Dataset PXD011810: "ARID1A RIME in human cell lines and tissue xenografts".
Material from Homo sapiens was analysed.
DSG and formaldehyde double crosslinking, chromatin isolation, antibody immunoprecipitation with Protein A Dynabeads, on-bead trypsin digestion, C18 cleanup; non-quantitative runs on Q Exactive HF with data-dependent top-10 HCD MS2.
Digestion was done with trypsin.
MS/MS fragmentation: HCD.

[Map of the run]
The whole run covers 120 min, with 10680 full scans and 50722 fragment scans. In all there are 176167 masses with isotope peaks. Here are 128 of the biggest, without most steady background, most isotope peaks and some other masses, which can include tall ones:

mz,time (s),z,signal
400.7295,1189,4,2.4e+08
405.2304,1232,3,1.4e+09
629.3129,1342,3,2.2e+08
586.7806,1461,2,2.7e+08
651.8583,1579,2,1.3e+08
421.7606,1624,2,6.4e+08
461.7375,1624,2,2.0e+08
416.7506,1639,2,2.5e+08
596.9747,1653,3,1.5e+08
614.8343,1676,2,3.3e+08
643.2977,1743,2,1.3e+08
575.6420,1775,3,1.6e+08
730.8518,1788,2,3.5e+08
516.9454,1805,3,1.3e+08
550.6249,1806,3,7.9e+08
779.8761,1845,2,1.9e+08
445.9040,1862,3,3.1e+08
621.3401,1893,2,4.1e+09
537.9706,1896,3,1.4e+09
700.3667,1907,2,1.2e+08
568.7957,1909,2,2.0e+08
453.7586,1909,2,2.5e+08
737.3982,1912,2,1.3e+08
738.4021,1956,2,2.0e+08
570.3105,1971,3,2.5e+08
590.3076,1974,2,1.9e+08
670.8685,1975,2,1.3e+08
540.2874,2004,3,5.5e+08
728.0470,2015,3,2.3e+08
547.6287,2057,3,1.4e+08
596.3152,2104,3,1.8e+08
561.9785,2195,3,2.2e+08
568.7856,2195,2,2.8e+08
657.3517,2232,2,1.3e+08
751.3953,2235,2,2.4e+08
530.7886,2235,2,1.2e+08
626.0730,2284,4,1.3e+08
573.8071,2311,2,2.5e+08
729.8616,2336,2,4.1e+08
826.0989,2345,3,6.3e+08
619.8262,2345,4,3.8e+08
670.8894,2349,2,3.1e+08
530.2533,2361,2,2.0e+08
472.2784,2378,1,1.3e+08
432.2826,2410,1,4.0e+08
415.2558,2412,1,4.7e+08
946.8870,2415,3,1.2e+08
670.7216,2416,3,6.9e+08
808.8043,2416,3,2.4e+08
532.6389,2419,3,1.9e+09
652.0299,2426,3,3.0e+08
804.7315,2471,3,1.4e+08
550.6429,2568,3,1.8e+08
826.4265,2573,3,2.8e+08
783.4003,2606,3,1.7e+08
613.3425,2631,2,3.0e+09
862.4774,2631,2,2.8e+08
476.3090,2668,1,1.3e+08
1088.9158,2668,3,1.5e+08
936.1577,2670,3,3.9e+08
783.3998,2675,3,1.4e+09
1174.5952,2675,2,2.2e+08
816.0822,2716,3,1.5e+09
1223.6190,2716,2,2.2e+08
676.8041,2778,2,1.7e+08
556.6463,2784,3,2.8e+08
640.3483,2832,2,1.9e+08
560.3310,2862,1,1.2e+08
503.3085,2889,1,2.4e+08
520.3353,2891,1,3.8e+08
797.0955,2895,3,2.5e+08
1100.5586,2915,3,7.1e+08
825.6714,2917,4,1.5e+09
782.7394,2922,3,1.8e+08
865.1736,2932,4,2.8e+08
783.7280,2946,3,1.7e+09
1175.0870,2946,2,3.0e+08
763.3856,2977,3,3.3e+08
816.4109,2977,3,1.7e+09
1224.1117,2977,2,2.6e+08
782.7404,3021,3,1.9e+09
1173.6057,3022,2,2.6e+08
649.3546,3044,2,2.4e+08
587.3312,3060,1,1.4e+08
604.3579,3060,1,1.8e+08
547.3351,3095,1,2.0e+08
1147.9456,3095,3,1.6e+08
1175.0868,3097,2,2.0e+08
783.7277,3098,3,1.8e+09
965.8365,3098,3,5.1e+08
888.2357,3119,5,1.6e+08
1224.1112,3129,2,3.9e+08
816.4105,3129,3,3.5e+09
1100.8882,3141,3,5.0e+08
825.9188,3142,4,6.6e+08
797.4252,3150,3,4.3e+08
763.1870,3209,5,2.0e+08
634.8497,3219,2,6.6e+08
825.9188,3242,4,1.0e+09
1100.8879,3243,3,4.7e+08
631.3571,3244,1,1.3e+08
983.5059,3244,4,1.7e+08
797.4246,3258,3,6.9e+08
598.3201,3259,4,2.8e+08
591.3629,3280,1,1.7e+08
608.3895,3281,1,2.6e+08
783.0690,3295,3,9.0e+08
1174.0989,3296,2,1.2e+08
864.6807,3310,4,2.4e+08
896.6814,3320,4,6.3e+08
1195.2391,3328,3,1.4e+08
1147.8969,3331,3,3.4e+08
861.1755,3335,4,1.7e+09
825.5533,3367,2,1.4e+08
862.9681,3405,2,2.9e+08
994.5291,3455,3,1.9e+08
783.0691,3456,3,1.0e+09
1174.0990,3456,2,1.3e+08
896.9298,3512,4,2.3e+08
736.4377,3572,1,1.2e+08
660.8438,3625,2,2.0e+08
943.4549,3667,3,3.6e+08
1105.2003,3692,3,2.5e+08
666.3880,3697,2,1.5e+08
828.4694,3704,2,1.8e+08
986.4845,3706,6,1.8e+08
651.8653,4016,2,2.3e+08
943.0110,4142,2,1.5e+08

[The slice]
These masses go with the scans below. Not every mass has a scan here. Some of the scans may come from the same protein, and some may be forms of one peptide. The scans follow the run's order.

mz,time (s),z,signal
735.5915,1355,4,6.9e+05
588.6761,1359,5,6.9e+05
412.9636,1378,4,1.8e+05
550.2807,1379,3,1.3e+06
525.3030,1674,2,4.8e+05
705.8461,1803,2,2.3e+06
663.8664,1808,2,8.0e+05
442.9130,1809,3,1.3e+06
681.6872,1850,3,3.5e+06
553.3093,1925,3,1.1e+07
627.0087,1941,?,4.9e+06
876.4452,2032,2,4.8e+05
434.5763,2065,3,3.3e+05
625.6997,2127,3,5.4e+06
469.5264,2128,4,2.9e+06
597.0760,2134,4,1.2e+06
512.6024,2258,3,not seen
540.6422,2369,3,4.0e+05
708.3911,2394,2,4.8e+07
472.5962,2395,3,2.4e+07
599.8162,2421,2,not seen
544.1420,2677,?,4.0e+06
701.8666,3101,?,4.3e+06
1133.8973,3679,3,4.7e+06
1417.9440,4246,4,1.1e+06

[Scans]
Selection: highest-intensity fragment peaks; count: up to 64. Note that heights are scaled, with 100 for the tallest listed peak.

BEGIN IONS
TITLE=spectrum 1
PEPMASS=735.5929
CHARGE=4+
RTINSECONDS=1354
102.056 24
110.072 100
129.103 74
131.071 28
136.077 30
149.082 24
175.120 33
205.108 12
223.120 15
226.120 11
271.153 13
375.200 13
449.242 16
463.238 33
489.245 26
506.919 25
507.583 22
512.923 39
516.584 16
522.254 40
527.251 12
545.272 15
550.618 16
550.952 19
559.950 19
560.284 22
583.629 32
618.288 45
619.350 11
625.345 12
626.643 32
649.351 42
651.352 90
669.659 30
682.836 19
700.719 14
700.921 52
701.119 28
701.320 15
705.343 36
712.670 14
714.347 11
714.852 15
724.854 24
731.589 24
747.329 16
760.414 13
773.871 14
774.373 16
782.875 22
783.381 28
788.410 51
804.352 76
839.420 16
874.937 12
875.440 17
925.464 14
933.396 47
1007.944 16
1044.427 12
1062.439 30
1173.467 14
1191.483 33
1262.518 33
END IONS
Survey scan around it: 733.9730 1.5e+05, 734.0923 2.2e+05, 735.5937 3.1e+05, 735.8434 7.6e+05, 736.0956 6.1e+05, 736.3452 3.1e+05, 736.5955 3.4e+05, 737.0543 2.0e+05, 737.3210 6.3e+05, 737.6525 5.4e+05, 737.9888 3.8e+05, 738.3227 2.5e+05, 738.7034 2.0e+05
Peak assignments:
175.120 y1 +R
375.200 y3 +AE
489.245 y4 +N
618.288 y5 +E
747.329 y6 +E
804.352 y7 +G
933.396 y8 +E
1062.439 y9 +E
1191.483 y10 +E
1262.518 y11 +A
1007.944 y17^2
271.153 b2 +NR
625.345 b6
788.410 b7 +Y
925.464 b8 +H
463.238 b8^2
714.347 b12^2
782.875 b13^2 +H
522.254 b13^3
839.420 b14^2 +L
559.950 b14^3
874.937 b15^2 +A
583.629 b15^3
626.643 b16^3 +E
669.659 b17^3 +E
712.670 b18^3 +E
1044.427 y9-18
1173.467 y10-18
705.343 b12-18^2
773.871 b13-18^2
760.414 a7
102.056 imm(E)
110.072 imm(H)
136.077 imm(Y)
560.284 b14^3 iso1
714.852 b12^2 iso1
774.373 b13-18^2 iso1
783.381 b13^2 iso1
875.440 b15^2 iso1
Proposed peptide: NRPGLSYHYTHTHLAEEEGEENAER
Certainty: 0.99
Protein: Zinc finger protein neuro-d4 (DPF1, Q92782)

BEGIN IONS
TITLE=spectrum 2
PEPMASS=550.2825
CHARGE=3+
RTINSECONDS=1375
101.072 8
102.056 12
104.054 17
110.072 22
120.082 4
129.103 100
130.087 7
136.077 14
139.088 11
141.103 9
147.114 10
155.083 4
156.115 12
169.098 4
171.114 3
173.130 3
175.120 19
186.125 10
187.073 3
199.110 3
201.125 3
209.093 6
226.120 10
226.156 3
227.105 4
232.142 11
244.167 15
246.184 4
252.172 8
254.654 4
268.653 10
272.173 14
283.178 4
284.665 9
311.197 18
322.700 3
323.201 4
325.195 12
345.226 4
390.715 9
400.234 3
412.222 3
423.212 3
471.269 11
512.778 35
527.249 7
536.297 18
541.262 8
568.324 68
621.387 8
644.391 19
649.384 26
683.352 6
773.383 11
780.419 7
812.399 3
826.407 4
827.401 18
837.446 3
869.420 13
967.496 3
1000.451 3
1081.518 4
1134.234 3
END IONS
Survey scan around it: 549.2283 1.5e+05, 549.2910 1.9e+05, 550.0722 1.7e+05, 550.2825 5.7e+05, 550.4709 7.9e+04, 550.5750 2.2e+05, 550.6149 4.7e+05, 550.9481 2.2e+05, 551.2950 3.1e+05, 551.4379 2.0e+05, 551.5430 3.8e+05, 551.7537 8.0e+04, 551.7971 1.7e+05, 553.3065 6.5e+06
Peak assignments:
175.120 y1 +R
272.173 y2 +P
400.234 y3 +Q
471.269 y4 +A
568.324 y5 +P
284.665 y5^2
683.352 y6 +D
812.399 y7 +E
869.420 y8 +G
1000.451 y9 +M
423.212 b3 +HRE
536.297 b4 +L
268.653 b4^2
649.384 b5 +I
325.195 b5^2
780.419 b6 +M
390.715 b6^2
837.446 b7 +G
1081.518 b9 +ED
541.262 b9^2
621.387 a5
141.103 internal PA-28
169.098 internal PA
187.073 internal GE
226.120 internal QP
101.072 imm(Q)
102.056 imm(E)
104.054 imm(M)
110.072 imm(H)
Proposed peptide: HRELIMGEDPAQPR
Certainty: 0.99
Protein: Chromodomain-helicase-DNA-binding protein 3 (CHD3, Q12873)

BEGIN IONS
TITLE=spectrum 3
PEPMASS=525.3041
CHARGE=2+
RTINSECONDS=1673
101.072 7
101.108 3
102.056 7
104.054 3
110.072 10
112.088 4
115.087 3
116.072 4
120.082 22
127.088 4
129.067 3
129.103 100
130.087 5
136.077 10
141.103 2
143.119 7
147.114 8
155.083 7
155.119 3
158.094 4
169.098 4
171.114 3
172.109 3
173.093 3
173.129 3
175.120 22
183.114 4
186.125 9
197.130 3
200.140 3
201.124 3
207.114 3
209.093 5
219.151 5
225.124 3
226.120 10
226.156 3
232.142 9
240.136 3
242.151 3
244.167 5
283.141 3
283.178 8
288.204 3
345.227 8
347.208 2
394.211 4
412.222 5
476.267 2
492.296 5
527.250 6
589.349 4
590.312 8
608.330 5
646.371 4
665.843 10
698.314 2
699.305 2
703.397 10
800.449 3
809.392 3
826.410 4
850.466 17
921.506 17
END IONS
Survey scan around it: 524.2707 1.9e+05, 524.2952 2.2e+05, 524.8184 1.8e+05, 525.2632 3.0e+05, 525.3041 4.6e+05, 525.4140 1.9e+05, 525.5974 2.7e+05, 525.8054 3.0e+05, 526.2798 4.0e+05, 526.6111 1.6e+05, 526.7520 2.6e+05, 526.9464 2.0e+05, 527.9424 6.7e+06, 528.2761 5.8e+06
Peak assignments:
175.120 y1 +R
476.267 y4 +AVM
590.312 y5 +N
703.397 y6 +L
850.466 y7 +F
921.506 y8 +A
200.140 b2 +KA
347.208 b3 +F
158.094 y1-17
183.114 b2-17
101.108 a1
104.054 imm(M)
112.088 imm(R-17)
120.082 imm(F)
Proposed peptide: KAFLNAVMR
Certainty: 0.99
Protein: Chromodomain-helicase-DNA-binding protein 3 (CHD3, Q12873)

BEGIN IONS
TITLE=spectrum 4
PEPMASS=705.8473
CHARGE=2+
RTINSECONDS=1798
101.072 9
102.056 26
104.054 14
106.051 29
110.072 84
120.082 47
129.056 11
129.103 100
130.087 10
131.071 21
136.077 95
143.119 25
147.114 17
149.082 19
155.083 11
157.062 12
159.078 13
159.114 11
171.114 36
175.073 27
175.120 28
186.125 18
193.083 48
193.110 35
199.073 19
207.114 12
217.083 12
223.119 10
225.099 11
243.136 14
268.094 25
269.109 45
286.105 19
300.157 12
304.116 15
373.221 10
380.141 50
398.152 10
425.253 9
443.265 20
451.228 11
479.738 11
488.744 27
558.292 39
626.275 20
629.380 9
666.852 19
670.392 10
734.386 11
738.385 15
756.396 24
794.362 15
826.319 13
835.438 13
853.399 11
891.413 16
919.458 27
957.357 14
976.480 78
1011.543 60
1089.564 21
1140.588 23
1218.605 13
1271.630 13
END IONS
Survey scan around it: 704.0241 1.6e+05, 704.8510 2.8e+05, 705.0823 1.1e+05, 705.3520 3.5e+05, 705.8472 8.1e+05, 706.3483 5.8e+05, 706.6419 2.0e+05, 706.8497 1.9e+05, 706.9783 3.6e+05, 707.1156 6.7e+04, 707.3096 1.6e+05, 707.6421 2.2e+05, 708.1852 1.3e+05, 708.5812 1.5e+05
Peak assignments:
106.051 y1 +S
193.083 y2 +S
853.399 y8
159.078 b2 +AS
443.265 b5 +GKV
558.292 b6 +D
756.396 b8 +PT
919.458 b9 +Y
976.480 b10 +G
488.744 b10^2
1089.564 b11 +L
1218.605 b12 +E
175.073 y2-18
304.116 y3-18
425.253 b5-18
738.385 b8-18
451.228 b9-18^2
479.738 b10-18^2
300.157 internal GLE
102.056 imm(E)
136.077 imm(Y)
Proposed peptide: ASGKVDPTYGLESS
Certainty: 0.99
Protein: SWI/SNF complex subunit SMARCC1 (SMARCC1, Q92922)

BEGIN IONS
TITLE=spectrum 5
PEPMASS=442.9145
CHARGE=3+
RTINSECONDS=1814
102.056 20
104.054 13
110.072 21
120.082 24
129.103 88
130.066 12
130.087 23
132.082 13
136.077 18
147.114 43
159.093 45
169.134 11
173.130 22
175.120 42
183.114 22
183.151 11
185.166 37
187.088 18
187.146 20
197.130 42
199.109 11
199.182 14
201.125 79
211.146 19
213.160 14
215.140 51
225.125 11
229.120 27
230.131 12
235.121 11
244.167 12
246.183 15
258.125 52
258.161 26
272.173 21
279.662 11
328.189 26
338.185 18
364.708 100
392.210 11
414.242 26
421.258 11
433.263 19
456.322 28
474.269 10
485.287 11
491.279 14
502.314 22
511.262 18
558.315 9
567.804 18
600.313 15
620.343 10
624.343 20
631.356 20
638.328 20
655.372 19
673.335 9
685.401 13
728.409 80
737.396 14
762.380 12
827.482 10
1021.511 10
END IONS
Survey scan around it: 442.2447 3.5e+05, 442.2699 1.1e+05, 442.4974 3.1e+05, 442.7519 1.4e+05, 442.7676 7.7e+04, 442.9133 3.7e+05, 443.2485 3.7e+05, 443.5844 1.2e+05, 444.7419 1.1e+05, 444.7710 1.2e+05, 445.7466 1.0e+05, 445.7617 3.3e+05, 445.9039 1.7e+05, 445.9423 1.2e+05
Peak assignments:
147.114 y1 +K
502.314 y4 +AQR
631.356 y5 +E
728.409 y6 +P
364.708 y6^2
827.482 y7 +V
414.242 y7^2
129.103 y1-18
130.087 y1-17
485.287 y4-17
225.125 b2-18
102.056 a1
215.140 a2
159.093 imm(W)
Proposed peptide: ELAWVPEAQRK
Certainty: 0.99
Protein: Zinc finger protein neuro-d4 (DPF1, Q92782)

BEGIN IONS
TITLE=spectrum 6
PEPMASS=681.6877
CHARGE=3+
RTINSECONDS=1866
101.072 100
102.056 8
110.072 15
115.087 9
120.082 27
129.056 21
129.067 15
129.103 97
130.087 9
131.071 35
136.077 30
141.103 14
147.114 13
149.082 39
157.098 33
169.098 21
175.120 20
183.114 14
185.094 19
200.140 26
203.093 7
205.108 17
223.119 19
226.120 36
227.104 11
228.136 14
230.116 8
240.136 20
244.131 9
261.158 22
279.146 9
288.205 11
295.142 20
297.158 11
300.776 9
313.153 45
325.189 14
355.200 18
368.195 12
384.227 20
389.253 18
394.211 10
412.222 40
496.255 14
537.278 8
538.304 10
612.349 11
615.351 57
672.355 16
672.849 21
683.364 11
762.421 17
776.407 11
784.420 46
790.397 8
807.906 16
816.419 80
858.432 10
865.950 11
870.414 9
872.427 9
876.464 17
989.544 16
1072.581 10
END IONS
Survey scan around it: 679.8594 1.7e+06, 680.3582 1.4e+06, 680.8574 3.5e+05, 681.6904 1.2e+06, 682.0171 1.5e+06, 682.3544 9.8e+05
Peak assignments:
147.114 y1 +K
261.158 y2 +N
389.253 y3 +K
615.351 y5 +PE
762.421 y6 +F
876.464 y7 +N
989.544 y8 +L
816.419 y14^2
865.950 y15^2 +V
185.094 b2 +SP
313.153 b3 +Q
412.222 b4 +V
129.103 y1-18
130.087 y1-17
244.131 y2-17
1072.581 y9-64
784.420 y14-64^2
807.906 y14-17^2
295.142 b3-18
394.211 b4-18
157.098 a2
384.227 a4
240.136 internal PAA
325.189 internal PQV
355.200 internal PEK
368.195 internal PAAQ
496.255 internal PAAQQ
101.072 imm(Q)
102.056 imm(E)
120.082 imm(F)
Proposed peptide: SPQVPAAQQM[Oxidation]LNFPEKNK
Certainty: 0.99
Protein: SWI/SNF complex subunit SMARCC1 (SMARCC1, Q92922)

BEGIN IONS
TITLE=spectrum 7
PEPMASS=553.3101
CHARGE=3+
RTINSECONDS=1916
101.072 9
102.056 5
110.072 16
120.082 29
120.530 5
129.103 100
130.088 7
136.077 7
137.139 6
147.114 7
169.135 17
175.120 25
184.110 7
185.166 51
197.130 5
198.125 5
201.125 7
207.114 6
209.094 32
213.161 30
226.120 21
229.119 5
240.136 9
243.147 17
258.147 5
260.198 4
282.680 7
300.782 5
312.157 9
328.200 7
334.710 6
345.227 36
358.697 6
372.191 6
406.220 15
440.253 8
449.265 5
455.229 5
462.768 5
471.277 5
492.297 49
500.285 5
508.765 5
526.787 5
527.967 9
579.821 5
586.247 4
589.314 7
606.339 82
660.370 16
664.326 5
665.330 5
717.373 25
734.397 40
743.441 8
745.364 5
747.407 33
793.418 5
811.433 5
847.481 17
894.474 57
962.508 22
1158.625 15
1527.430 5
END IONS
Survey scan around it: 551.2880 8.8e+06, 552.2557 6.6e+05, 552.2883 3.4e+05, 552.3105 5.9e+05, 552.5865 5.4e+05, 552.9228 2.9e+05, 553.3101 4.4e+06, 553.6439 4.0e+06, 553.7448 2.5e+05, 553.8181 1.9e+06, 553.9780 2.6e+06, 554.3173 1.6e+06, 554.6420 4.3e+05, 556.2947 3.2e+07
Peak assignments:
175.120 y1 +R
345.227 y3 +GL
492.297 y4 +F
606.339 y5 +N
734.397 y6 +Q
847.481 y7 +L
962.508 y8 +D
1158.625 y10 +PV
579.821 y10^2
243.147 b2 +NK
372.191 b3 +E
500.285 b4 +K
811.433 b7 +PVD
406.220 b7^2
462.768 b8^2 +L
526.787 b9^2 +Q
328.200 y3-17
589.314 y5-17
717.373 y6-17
226.120 b2-17
793.418 b7-18
169.135 internal PV-28
197.130 internal PV
201.125 internal DL-28
229.119 internal DL
240.136 internal KE-18
258.147 internal KE
312.157 internal PVD
440.253 internal KPVD
101.072 imm(Q)
102.056 imm(E)
120.082 imm(F)
Proposed peptide: NKEKPVDLQNFGLR
Certainty: 0.99
Protein: SWI/SNF complex subunit SMARCC1 (SMARCC1, Q92922)

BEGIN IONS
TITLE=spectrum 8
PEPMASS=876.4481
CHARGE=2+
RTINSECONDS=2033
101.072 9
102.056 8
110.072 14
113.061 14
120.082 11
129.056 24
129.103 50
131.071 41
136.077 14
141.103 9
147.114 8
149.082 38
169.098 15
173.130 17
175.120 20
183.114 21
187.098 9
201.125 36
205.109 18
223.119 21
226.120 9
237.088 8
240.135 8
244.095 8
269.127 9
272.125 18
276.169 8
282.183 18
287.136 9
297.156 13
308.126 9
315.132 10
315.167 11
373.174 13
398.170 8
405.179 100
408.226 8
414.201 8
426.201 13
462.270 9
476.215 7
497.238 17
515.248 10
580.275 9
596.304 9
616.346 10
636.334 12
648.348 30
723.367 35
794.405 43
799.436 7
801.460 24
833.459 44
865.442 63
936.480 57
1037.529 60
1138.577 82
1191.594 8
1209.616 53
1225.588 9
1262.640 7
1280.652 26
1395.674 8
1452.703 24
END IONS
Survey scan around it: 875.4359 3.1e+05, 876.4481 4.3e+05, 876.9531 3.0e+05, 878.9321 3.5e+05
Peak assignments:
175.120 y1 +R
276.169 y2 +T
462.270 y4 +SV
636.334 y6 +SS
723.367 y7 +S
794.405 y8 +A
865.442 y9 +A
936.480 y10 +A
1037.529 y11 +T
1138.577 y12 +T
1209.616 y13 +A
1280.652 y14 +A
1395.674 y15 +D
1452.703 y16 +G
201.125 b2 +VT
1191.594 y13-18
1262.640 y14-18
183.114 b2-18
282.183 b3-18
596.304 b7-18
173.130 a2
244.095 internal GDA
272.125 internal VGD
315.132 internal GDAA
315.167 internal TAAA
373.174 internal TVGD
Proposed peptide: VTVGDAATTAAASSSSVTR
Certainty: 0.99
Protein: Zinc finger and BTB domain-containing protein 21 (ZBTB21, Q9ULJ3)

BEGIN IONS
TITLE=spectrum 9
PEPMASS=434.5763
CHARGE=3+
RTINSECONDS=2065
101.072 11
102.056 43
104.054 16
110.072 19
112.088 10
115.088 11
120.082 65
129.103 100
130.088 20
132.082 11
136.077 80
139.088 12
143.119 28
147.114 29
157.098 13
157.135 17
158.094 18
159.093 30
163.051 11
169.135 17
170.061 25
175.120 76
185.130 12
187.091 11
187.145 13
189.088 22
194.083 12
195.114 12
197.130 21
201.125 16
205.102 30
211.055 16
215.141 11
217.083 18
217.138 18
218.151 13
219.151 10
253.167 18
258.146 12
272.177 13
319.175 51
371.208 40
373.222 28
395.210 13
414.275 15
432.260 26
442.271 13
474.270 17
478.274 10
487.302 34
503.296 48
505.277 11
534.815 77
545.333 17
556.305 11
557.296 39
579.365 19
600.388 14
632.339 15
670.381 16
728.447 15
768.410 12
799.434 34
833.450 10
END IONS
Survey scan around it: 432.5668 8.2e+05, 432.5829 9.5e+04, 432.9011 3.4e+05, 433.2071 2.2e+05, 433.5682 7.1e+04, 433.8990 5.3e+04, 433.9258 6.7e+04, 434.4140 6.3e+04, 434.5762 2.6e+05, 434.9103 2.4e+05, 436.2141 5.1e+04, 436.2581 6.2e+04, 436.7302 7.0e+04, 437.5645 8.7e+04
Peak assignments:
175.120 y1 +R
319.175 y3 +SG
432.260 y4 +I
503.296 y5 +A
632.339 y6 +E
442.271 b4
557.296 b5 +D
670.381 b6 +I
158.094 y1-17
414.275 a4
258.146 internal ISG
102.056 imm(E)
112.088 imm(R-17)
Proposed peptide: KAEIDIEAISGR
Certainty: 0.99
Protein: Chromodomain-helicase-DNA-binding protein 9 (CHD9, Q3L8U1)

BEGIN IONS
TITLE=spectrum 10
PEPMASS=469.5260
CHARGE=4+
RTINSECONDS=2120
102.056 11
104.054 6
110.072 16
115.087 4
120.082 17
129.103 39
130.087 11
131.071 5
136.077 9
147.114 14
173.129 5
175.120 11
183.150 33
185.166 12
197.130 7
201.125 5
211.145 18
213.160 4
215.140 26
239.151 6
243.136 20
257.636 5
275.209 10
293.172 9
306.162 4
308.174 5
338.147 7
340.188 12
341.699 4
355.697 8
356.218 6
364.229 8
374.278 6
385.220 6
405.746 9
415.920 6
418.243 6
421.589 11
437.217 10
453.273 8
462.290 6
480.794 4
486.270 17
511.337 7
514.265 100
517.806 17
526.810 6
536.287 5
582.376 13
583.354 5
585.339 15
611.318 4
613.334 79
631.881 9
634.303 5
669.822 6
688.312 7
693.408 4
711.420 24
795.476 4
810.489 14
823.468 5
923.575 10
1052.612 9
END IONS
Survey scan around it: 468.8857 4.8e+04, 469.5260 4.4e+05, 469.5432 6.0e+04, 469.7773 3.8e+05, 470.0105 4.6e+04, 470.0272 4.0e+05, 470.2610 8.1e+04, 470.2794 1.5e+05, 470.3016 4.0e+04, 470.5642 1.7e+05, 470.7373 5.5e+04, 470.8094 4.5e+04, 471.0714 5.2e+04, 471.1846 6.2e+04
Peak assignments:
147.114 y1 +K
275.209 y2 +K
374.278 y3 +V
511.337 y4 +H
582.376 y5 +A
711.420 y6 +E
810.489 y7 +V
405.746 y7^2
923.575 y8 +L
462.290 y8^2
1052.612 y9 +E
526.810 y9^2
583.354 y10^2 +L
631.881 y11^2 +P
421.589 y11^3
385.220 b3 +VRE
514.265 b4 +E
257.636 b4^2
613.334 b5 +V
355.697 b6^2 +P
823.468 b7 +L
129.103 y1-18
130.087 y1-17
693.408 y6-18
517.806 y9-18^2
239.151 b2-17
120.082 b2-17^2
486.270 a4
585.339 a5
795.476 a7
183.150 internal PL-28
185.166 internal LV-28
197.130 internal VP
211.145 internal PL
213.160 internal LV
215.140 internal LE-28
243.136 internal LE
308.174 internal AHV
338.147 internal EAH
340.188 internal PLE
356.218 internal LEL
437.217 internal VEAH
453.273 internal PLEL
102.056 imm(E)
110.072 imm(H)
Proposed peptide: VREEVPLELVEAHVKK
Certainty: 0.99
Protein: SWI/SNF complex subunit SMARCC1 (SMARCC1, Q92922)

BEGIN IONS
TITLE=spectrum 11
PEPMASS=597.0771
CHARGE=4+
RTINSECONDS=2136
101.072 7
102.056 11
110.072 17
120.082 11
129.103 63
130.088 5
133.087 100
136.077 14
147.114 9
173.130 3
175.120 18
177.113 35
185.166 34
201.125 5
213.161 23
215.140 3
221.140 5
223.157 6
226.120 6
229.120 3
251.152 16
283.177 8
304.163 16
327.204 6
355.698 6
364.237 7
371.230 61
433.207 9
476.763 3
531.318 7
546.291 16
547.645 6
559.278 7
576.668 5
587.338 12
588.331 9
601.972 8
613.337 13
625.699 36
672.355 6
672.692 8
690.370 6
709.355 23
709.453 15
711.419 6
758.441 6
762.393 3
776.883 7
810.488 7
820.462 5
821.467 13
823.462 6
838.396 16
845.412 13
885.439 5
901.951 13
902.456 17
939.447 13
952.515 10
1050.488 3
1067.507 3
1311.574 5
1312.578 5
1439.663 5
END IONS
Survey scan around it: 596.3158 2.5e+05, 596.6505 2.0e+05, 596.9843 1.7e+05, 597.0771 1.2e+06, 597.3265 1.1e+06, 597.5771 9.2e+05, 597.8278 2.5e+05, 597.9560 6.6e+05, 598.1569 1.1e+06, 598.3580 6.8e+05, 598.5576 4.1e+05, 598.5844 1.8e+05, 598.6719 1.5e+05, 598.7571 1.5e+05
Peak assignments: none made
Proposed peptide: unknown

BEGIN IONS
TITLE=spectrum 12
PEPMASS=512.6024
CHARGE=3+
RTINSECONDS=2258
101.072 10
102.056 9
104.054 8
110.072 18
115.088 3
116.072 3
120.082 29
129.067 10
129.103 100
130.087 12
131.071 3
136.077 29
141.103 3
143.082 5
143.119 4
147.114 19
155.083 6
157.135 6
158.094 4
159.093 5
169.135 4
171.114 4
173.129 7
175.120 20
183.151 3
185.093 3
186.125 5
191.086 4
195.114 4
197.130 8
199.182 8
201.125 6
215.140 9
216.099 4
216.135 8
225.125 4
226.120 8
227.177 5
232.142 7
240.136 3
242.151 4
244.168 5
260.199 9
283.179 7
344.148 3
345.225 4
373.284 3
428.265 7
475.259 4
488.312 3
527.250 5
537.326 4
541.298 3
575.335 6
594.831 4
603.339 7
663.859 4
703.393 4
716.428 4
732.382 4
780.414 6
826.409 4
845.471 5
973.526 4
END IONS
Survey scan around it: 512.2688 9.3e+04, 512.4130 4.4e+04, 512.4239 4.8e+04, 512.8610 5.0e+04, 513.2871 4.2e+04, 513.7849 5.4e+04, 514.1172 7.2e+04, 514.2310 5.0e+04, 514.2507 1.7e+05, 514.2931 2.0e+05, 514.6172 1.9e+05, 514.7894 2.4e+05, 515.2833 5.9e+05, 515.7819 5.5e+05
Peak assignments:
147.114 y1 +K
260.199 y2 +L
373.284 y3 +I
488.312 y4 +D
603.339 y5 +D
716.428 y6 +L
845.471 y7 +E
973.526 y8 +Q
594.831 y10^2 +SK
732.382 y13^2 +GSM
129.067 b2 +AG
216.099 b3 +S
129.103 y1-18
130.087 y1-17
101.072 a2
344.148 internal LDD
102.056 imm(E)
104.054 imm(M)
Proposed peptide: AGSMSKQELDDILK at M+1
Certainty: 0.99
Protein: Chromodomain-helicase-DNA-binding protein 3 (CHD3, Q12873)

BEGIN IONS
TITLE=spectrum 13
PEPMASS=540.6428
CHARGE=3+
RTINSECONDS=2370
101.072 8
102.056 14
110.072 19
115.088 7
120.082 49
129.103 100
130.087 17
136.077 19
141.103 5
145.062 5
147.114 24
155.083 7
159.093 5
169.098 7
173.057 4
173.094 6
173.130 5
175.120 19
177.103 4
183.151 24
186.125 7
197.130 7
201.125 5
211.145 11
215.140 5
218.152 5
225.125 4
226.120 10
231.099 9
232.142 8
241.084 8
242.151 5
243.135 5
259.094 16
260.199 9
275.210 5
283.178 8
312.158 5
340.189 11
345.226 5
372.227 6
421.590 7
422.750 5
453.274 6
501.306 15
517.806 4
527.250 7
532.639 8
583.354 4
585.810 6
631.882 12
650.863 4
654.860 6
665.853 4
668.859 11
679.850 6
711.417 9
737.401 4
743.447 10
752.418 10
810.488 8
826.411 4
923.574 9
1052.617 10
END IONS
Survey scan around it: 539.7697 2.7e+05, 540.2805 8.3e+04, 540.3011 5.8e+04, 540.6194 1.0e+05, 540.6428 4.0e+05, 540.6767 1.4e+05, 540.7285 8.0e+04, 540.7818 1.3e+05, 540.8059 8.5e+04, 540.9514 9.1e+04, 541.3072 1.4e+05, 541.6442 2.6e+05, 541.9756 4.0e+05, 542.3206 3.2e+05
Against scan 10, the neutral mass is about 255.17 Da lighter. Recurring here: scan 10's y2, y6, y7, y8, y9, y10^2, y11^2 and y11^3. Shifted by that mass: scan 10's b4 to 259.094 (b2 here).
Peak assignments:
147.114 y1 +K
275.210 y2 +K
711.417 y6
810.488 y7 +V
923.574 y8 +L
1052.617 y9 +E
583.354 y10^2 +L
631.882 y11^2 +P
421.590 y11^3
259.094 b2 +EE
737.401 b13^2
129.103 y1-18
130.087 y1-17
283.178 y5-17^2
517.806 y9-18^2
241.084 b2-18
102.056 a1
231.099 a2
340.189 internal PLE
453.274 internal PLEL
110.072 imm(H)
Proposed peptide: EEVPLELVEAHVKK
Certainty: 0.99
Protein: SWI/SNF complex subunit SMARCC1 (SMARCC1, Q92922)

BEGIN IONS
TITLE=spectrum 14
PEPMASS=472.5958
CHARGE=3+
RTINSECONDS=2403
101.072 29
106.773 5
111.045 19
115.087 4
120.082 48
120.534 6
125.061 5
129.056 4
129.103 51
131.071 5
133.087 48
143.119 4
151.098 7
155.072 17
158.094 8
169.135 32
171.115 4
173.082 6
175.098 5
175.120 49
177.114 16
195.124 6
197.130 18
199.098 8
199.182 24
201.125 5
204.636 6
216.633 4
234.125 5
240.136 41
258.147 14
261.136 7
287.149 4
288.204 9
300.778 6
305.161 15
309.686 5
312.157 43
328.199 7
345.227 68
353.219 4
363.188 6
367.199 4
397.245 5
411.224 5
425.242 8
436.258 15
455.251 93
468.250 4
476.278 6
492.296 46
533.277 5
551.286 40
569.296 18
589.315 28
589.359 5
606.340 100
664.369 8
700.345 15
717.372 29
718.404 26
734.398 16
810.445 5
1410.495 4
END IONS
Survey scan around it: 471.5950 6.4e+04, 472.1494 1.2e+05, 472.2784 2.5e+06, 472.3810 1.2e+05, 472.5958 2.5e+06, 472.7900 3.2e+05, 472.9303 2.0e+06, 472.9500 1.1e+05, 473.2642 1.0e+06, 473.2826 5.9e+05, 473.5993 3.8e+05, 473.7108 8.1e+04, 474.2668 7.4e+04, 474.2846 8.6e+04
Compared with scan 7, the neutral mass is about 242.14 Da lighter. The peaks in common include scan 7's y1, y3, y4, y5 and y6. Shifted by that mass: scan 7's b4 to 258.147 (b2 here), b7 to 569.296 (b5 here).
Peak assignments:
175.120 y1 +R
288.204 y2 +L
345.227 y3 +G
492.296 y4 +F
606.340 y5 +N
734.398 y6 +Q
258.147 b2 +EK
569.296 b5 +PVD
810.445 b7 +LQ
158.094 y1-17
328.199 y3-17
589.315 y5-17
717.372 y6-17
240.136 b2-18
436.258 b4-18
551.286 b5-18
664.369 b6-18
143.119 internal GL-28
169.135 internal PV-28
171.115 internal GL
197.130 internal PV
312.157 internal PVD
425.242 internal PVDL
101.072 imm(Q)
120.082 imm(F)
Proposed peptide: EKPVDLQNFGLR
Certainty: 0.99
Protein: SWI/SNF complex subunit SMARCC1 (SMARCC1, Q92922)

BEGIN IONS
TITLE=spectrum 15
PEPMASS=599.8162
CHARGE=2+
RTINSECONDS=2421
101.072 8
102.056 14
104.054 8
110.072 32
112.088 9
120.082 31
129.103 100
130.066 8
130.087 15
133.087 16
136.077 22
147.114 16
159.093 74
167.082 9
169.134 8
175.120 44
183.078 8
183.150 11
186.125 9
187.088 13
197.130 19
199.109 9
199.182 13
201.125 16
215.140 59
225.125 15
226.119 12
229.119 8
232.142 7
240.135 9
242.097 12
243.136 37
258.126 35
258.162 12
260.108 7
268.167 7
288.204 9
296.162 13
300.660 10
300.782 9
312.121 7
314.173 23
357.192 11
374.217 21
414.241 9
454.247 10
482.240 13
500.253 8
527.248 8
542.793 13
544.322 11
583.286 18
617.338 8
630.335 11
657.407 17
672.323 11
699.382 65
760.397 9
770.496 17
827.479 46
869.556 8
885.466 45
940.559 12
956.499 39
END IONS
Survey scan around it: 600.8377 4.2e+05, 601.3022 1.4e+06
Compared with scan 5, the neutral mass is about 128.10 Da lighter. Shifted by that mass, divided by the ion's charge: scan 5's y4 to 374.217 (y3 here), y6^2 to 300.660 (y5^2 here), y7 to 699.382 (y6 here).
Peak assignments:
175.120 y1 +R
374.217 y3 +AQ
300.660 y5^2 +PE
699.382 y6 +V
885.466 y7 +W
956.499 y8 +A
243.136 b2 +EL
314.173 b3 +A
500.253 b4 +W
357.192 y3-17
583.286 y5-17
225.125 b2-18
296.162 b3-18
482.240 b4-18
102.056 a1
215.140 a2
169.134 internal VP-28
197.130 internal VP
258.126 internal AW
454.247 internal AWVP
101.072 imm(Q)
112.088 imm(R-17)
159.093 imm(W)
Proposed peptide: ELAWVPEAQR
Certainty: 0.99
Protein: Zinc finger protein neuro-d4 (DPF1, Q92782)

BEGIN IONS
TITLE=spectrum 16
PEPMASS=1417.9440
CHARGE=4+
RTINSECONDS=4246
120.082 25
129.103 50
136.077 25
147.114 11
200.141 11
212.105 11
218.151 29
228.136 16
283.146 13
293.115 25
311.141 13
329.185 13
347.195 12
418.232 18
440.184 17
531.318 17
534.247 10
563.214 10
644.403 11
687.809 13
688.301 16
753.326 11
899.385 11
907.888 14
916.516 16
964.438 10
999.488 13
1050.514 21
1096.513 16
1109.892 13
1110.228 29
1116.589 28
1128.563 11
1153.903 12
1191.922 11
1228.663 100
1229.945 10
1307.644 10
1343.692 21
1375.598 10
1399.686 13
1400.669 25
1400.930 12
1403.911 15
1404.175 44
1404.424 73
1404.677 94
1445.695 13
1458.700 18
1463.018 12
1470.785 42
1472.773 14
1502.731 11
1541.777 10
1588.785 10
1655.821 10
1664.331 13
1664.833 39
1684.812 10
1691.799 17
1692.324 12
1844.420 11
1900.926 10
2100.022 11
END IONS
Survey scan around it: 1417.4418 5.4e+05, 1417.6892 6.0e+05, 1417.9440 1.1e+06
Peak assignments: none made
Proposed peptide: no reliable match

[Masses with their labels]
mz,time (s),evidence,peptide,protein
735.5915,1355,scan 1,NRPGLSYHYTHTHLAEEEGEENAER,DPF1
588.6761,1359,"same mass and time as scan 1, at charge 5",NRPGLSYHYTHTHLAEEEGEENAER,DPF1
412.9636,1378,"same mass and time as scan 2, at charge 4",HRELIMGEDPAQPR,CHD3
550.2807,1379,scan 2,HRELIMGEDPAQPR,CHD3
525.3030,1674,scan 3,KAFLNAVMR,CHD3
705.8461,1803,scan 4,ASGKVDPTYGLESS,SMARCC1
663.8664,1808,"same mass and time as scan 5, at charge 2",ELAWVPEAQRK,DPF1
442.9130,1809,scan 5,ELAWVPEAQRK,DPF1
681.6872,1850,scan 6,SPQVPAAQQM[Oxidation]LNFPEKNK,SMARCC1
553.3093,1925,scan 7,NKEKPVDLQNFGLR,SMARCC1
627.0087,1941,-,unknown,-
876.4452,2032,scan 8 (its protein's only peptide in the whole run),VTVGDAATTAAASSSSVTR,ZBTB21 (rests on one peptide)
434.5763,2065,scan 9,KAEIDIEAISGR,CHD9
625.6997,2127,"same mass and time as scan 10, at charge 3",VREEVPLELVEAHVKK,SMARCC1
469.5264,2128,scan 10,VREEVPLELVEAHVKK,SMARCC1
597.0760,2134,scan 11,unknown,-
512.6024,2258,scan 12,AGSMSKQELDDILK at M+1,CHD3
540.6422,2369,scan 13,EEVPLELVEAHVKK,SMARCC1
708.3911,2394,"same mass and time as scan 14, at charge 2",EKPVDLQNFGLR,SMARCC1
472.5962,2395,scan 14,EKPVDLQNFGLR,SMARCC1
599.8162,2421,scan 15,ELAWVPEAQR,DPF1
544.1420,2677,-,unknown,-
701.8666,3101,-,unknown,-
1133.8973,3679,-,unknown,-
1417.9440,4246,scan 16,unknown,-

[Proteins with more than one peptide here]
- Scans 1, 5 and 15: 3 peptides of Zinc finger protein neuro-d4 (DPF1, Q92782). These scans cover residues 206-230 and 247-257 of its 387 residues.
- Scans 2, 3 and 12: 3 peptides of Chromodomain-helicase-DNA-binding protein 3 (CHD3, Q12873). These scans cover residues 683-696, 1217-1230 and 1418-1426 of its 2000 residues.
- Scans 4, 6, 7, 10, 13 and 14: 6 peptides of SWI/SNF complex subunit SMARCC1 (SMARCC1, Q92922). These scans cover residues 573-602, 725-740 and 747-760 of its 1105 residues.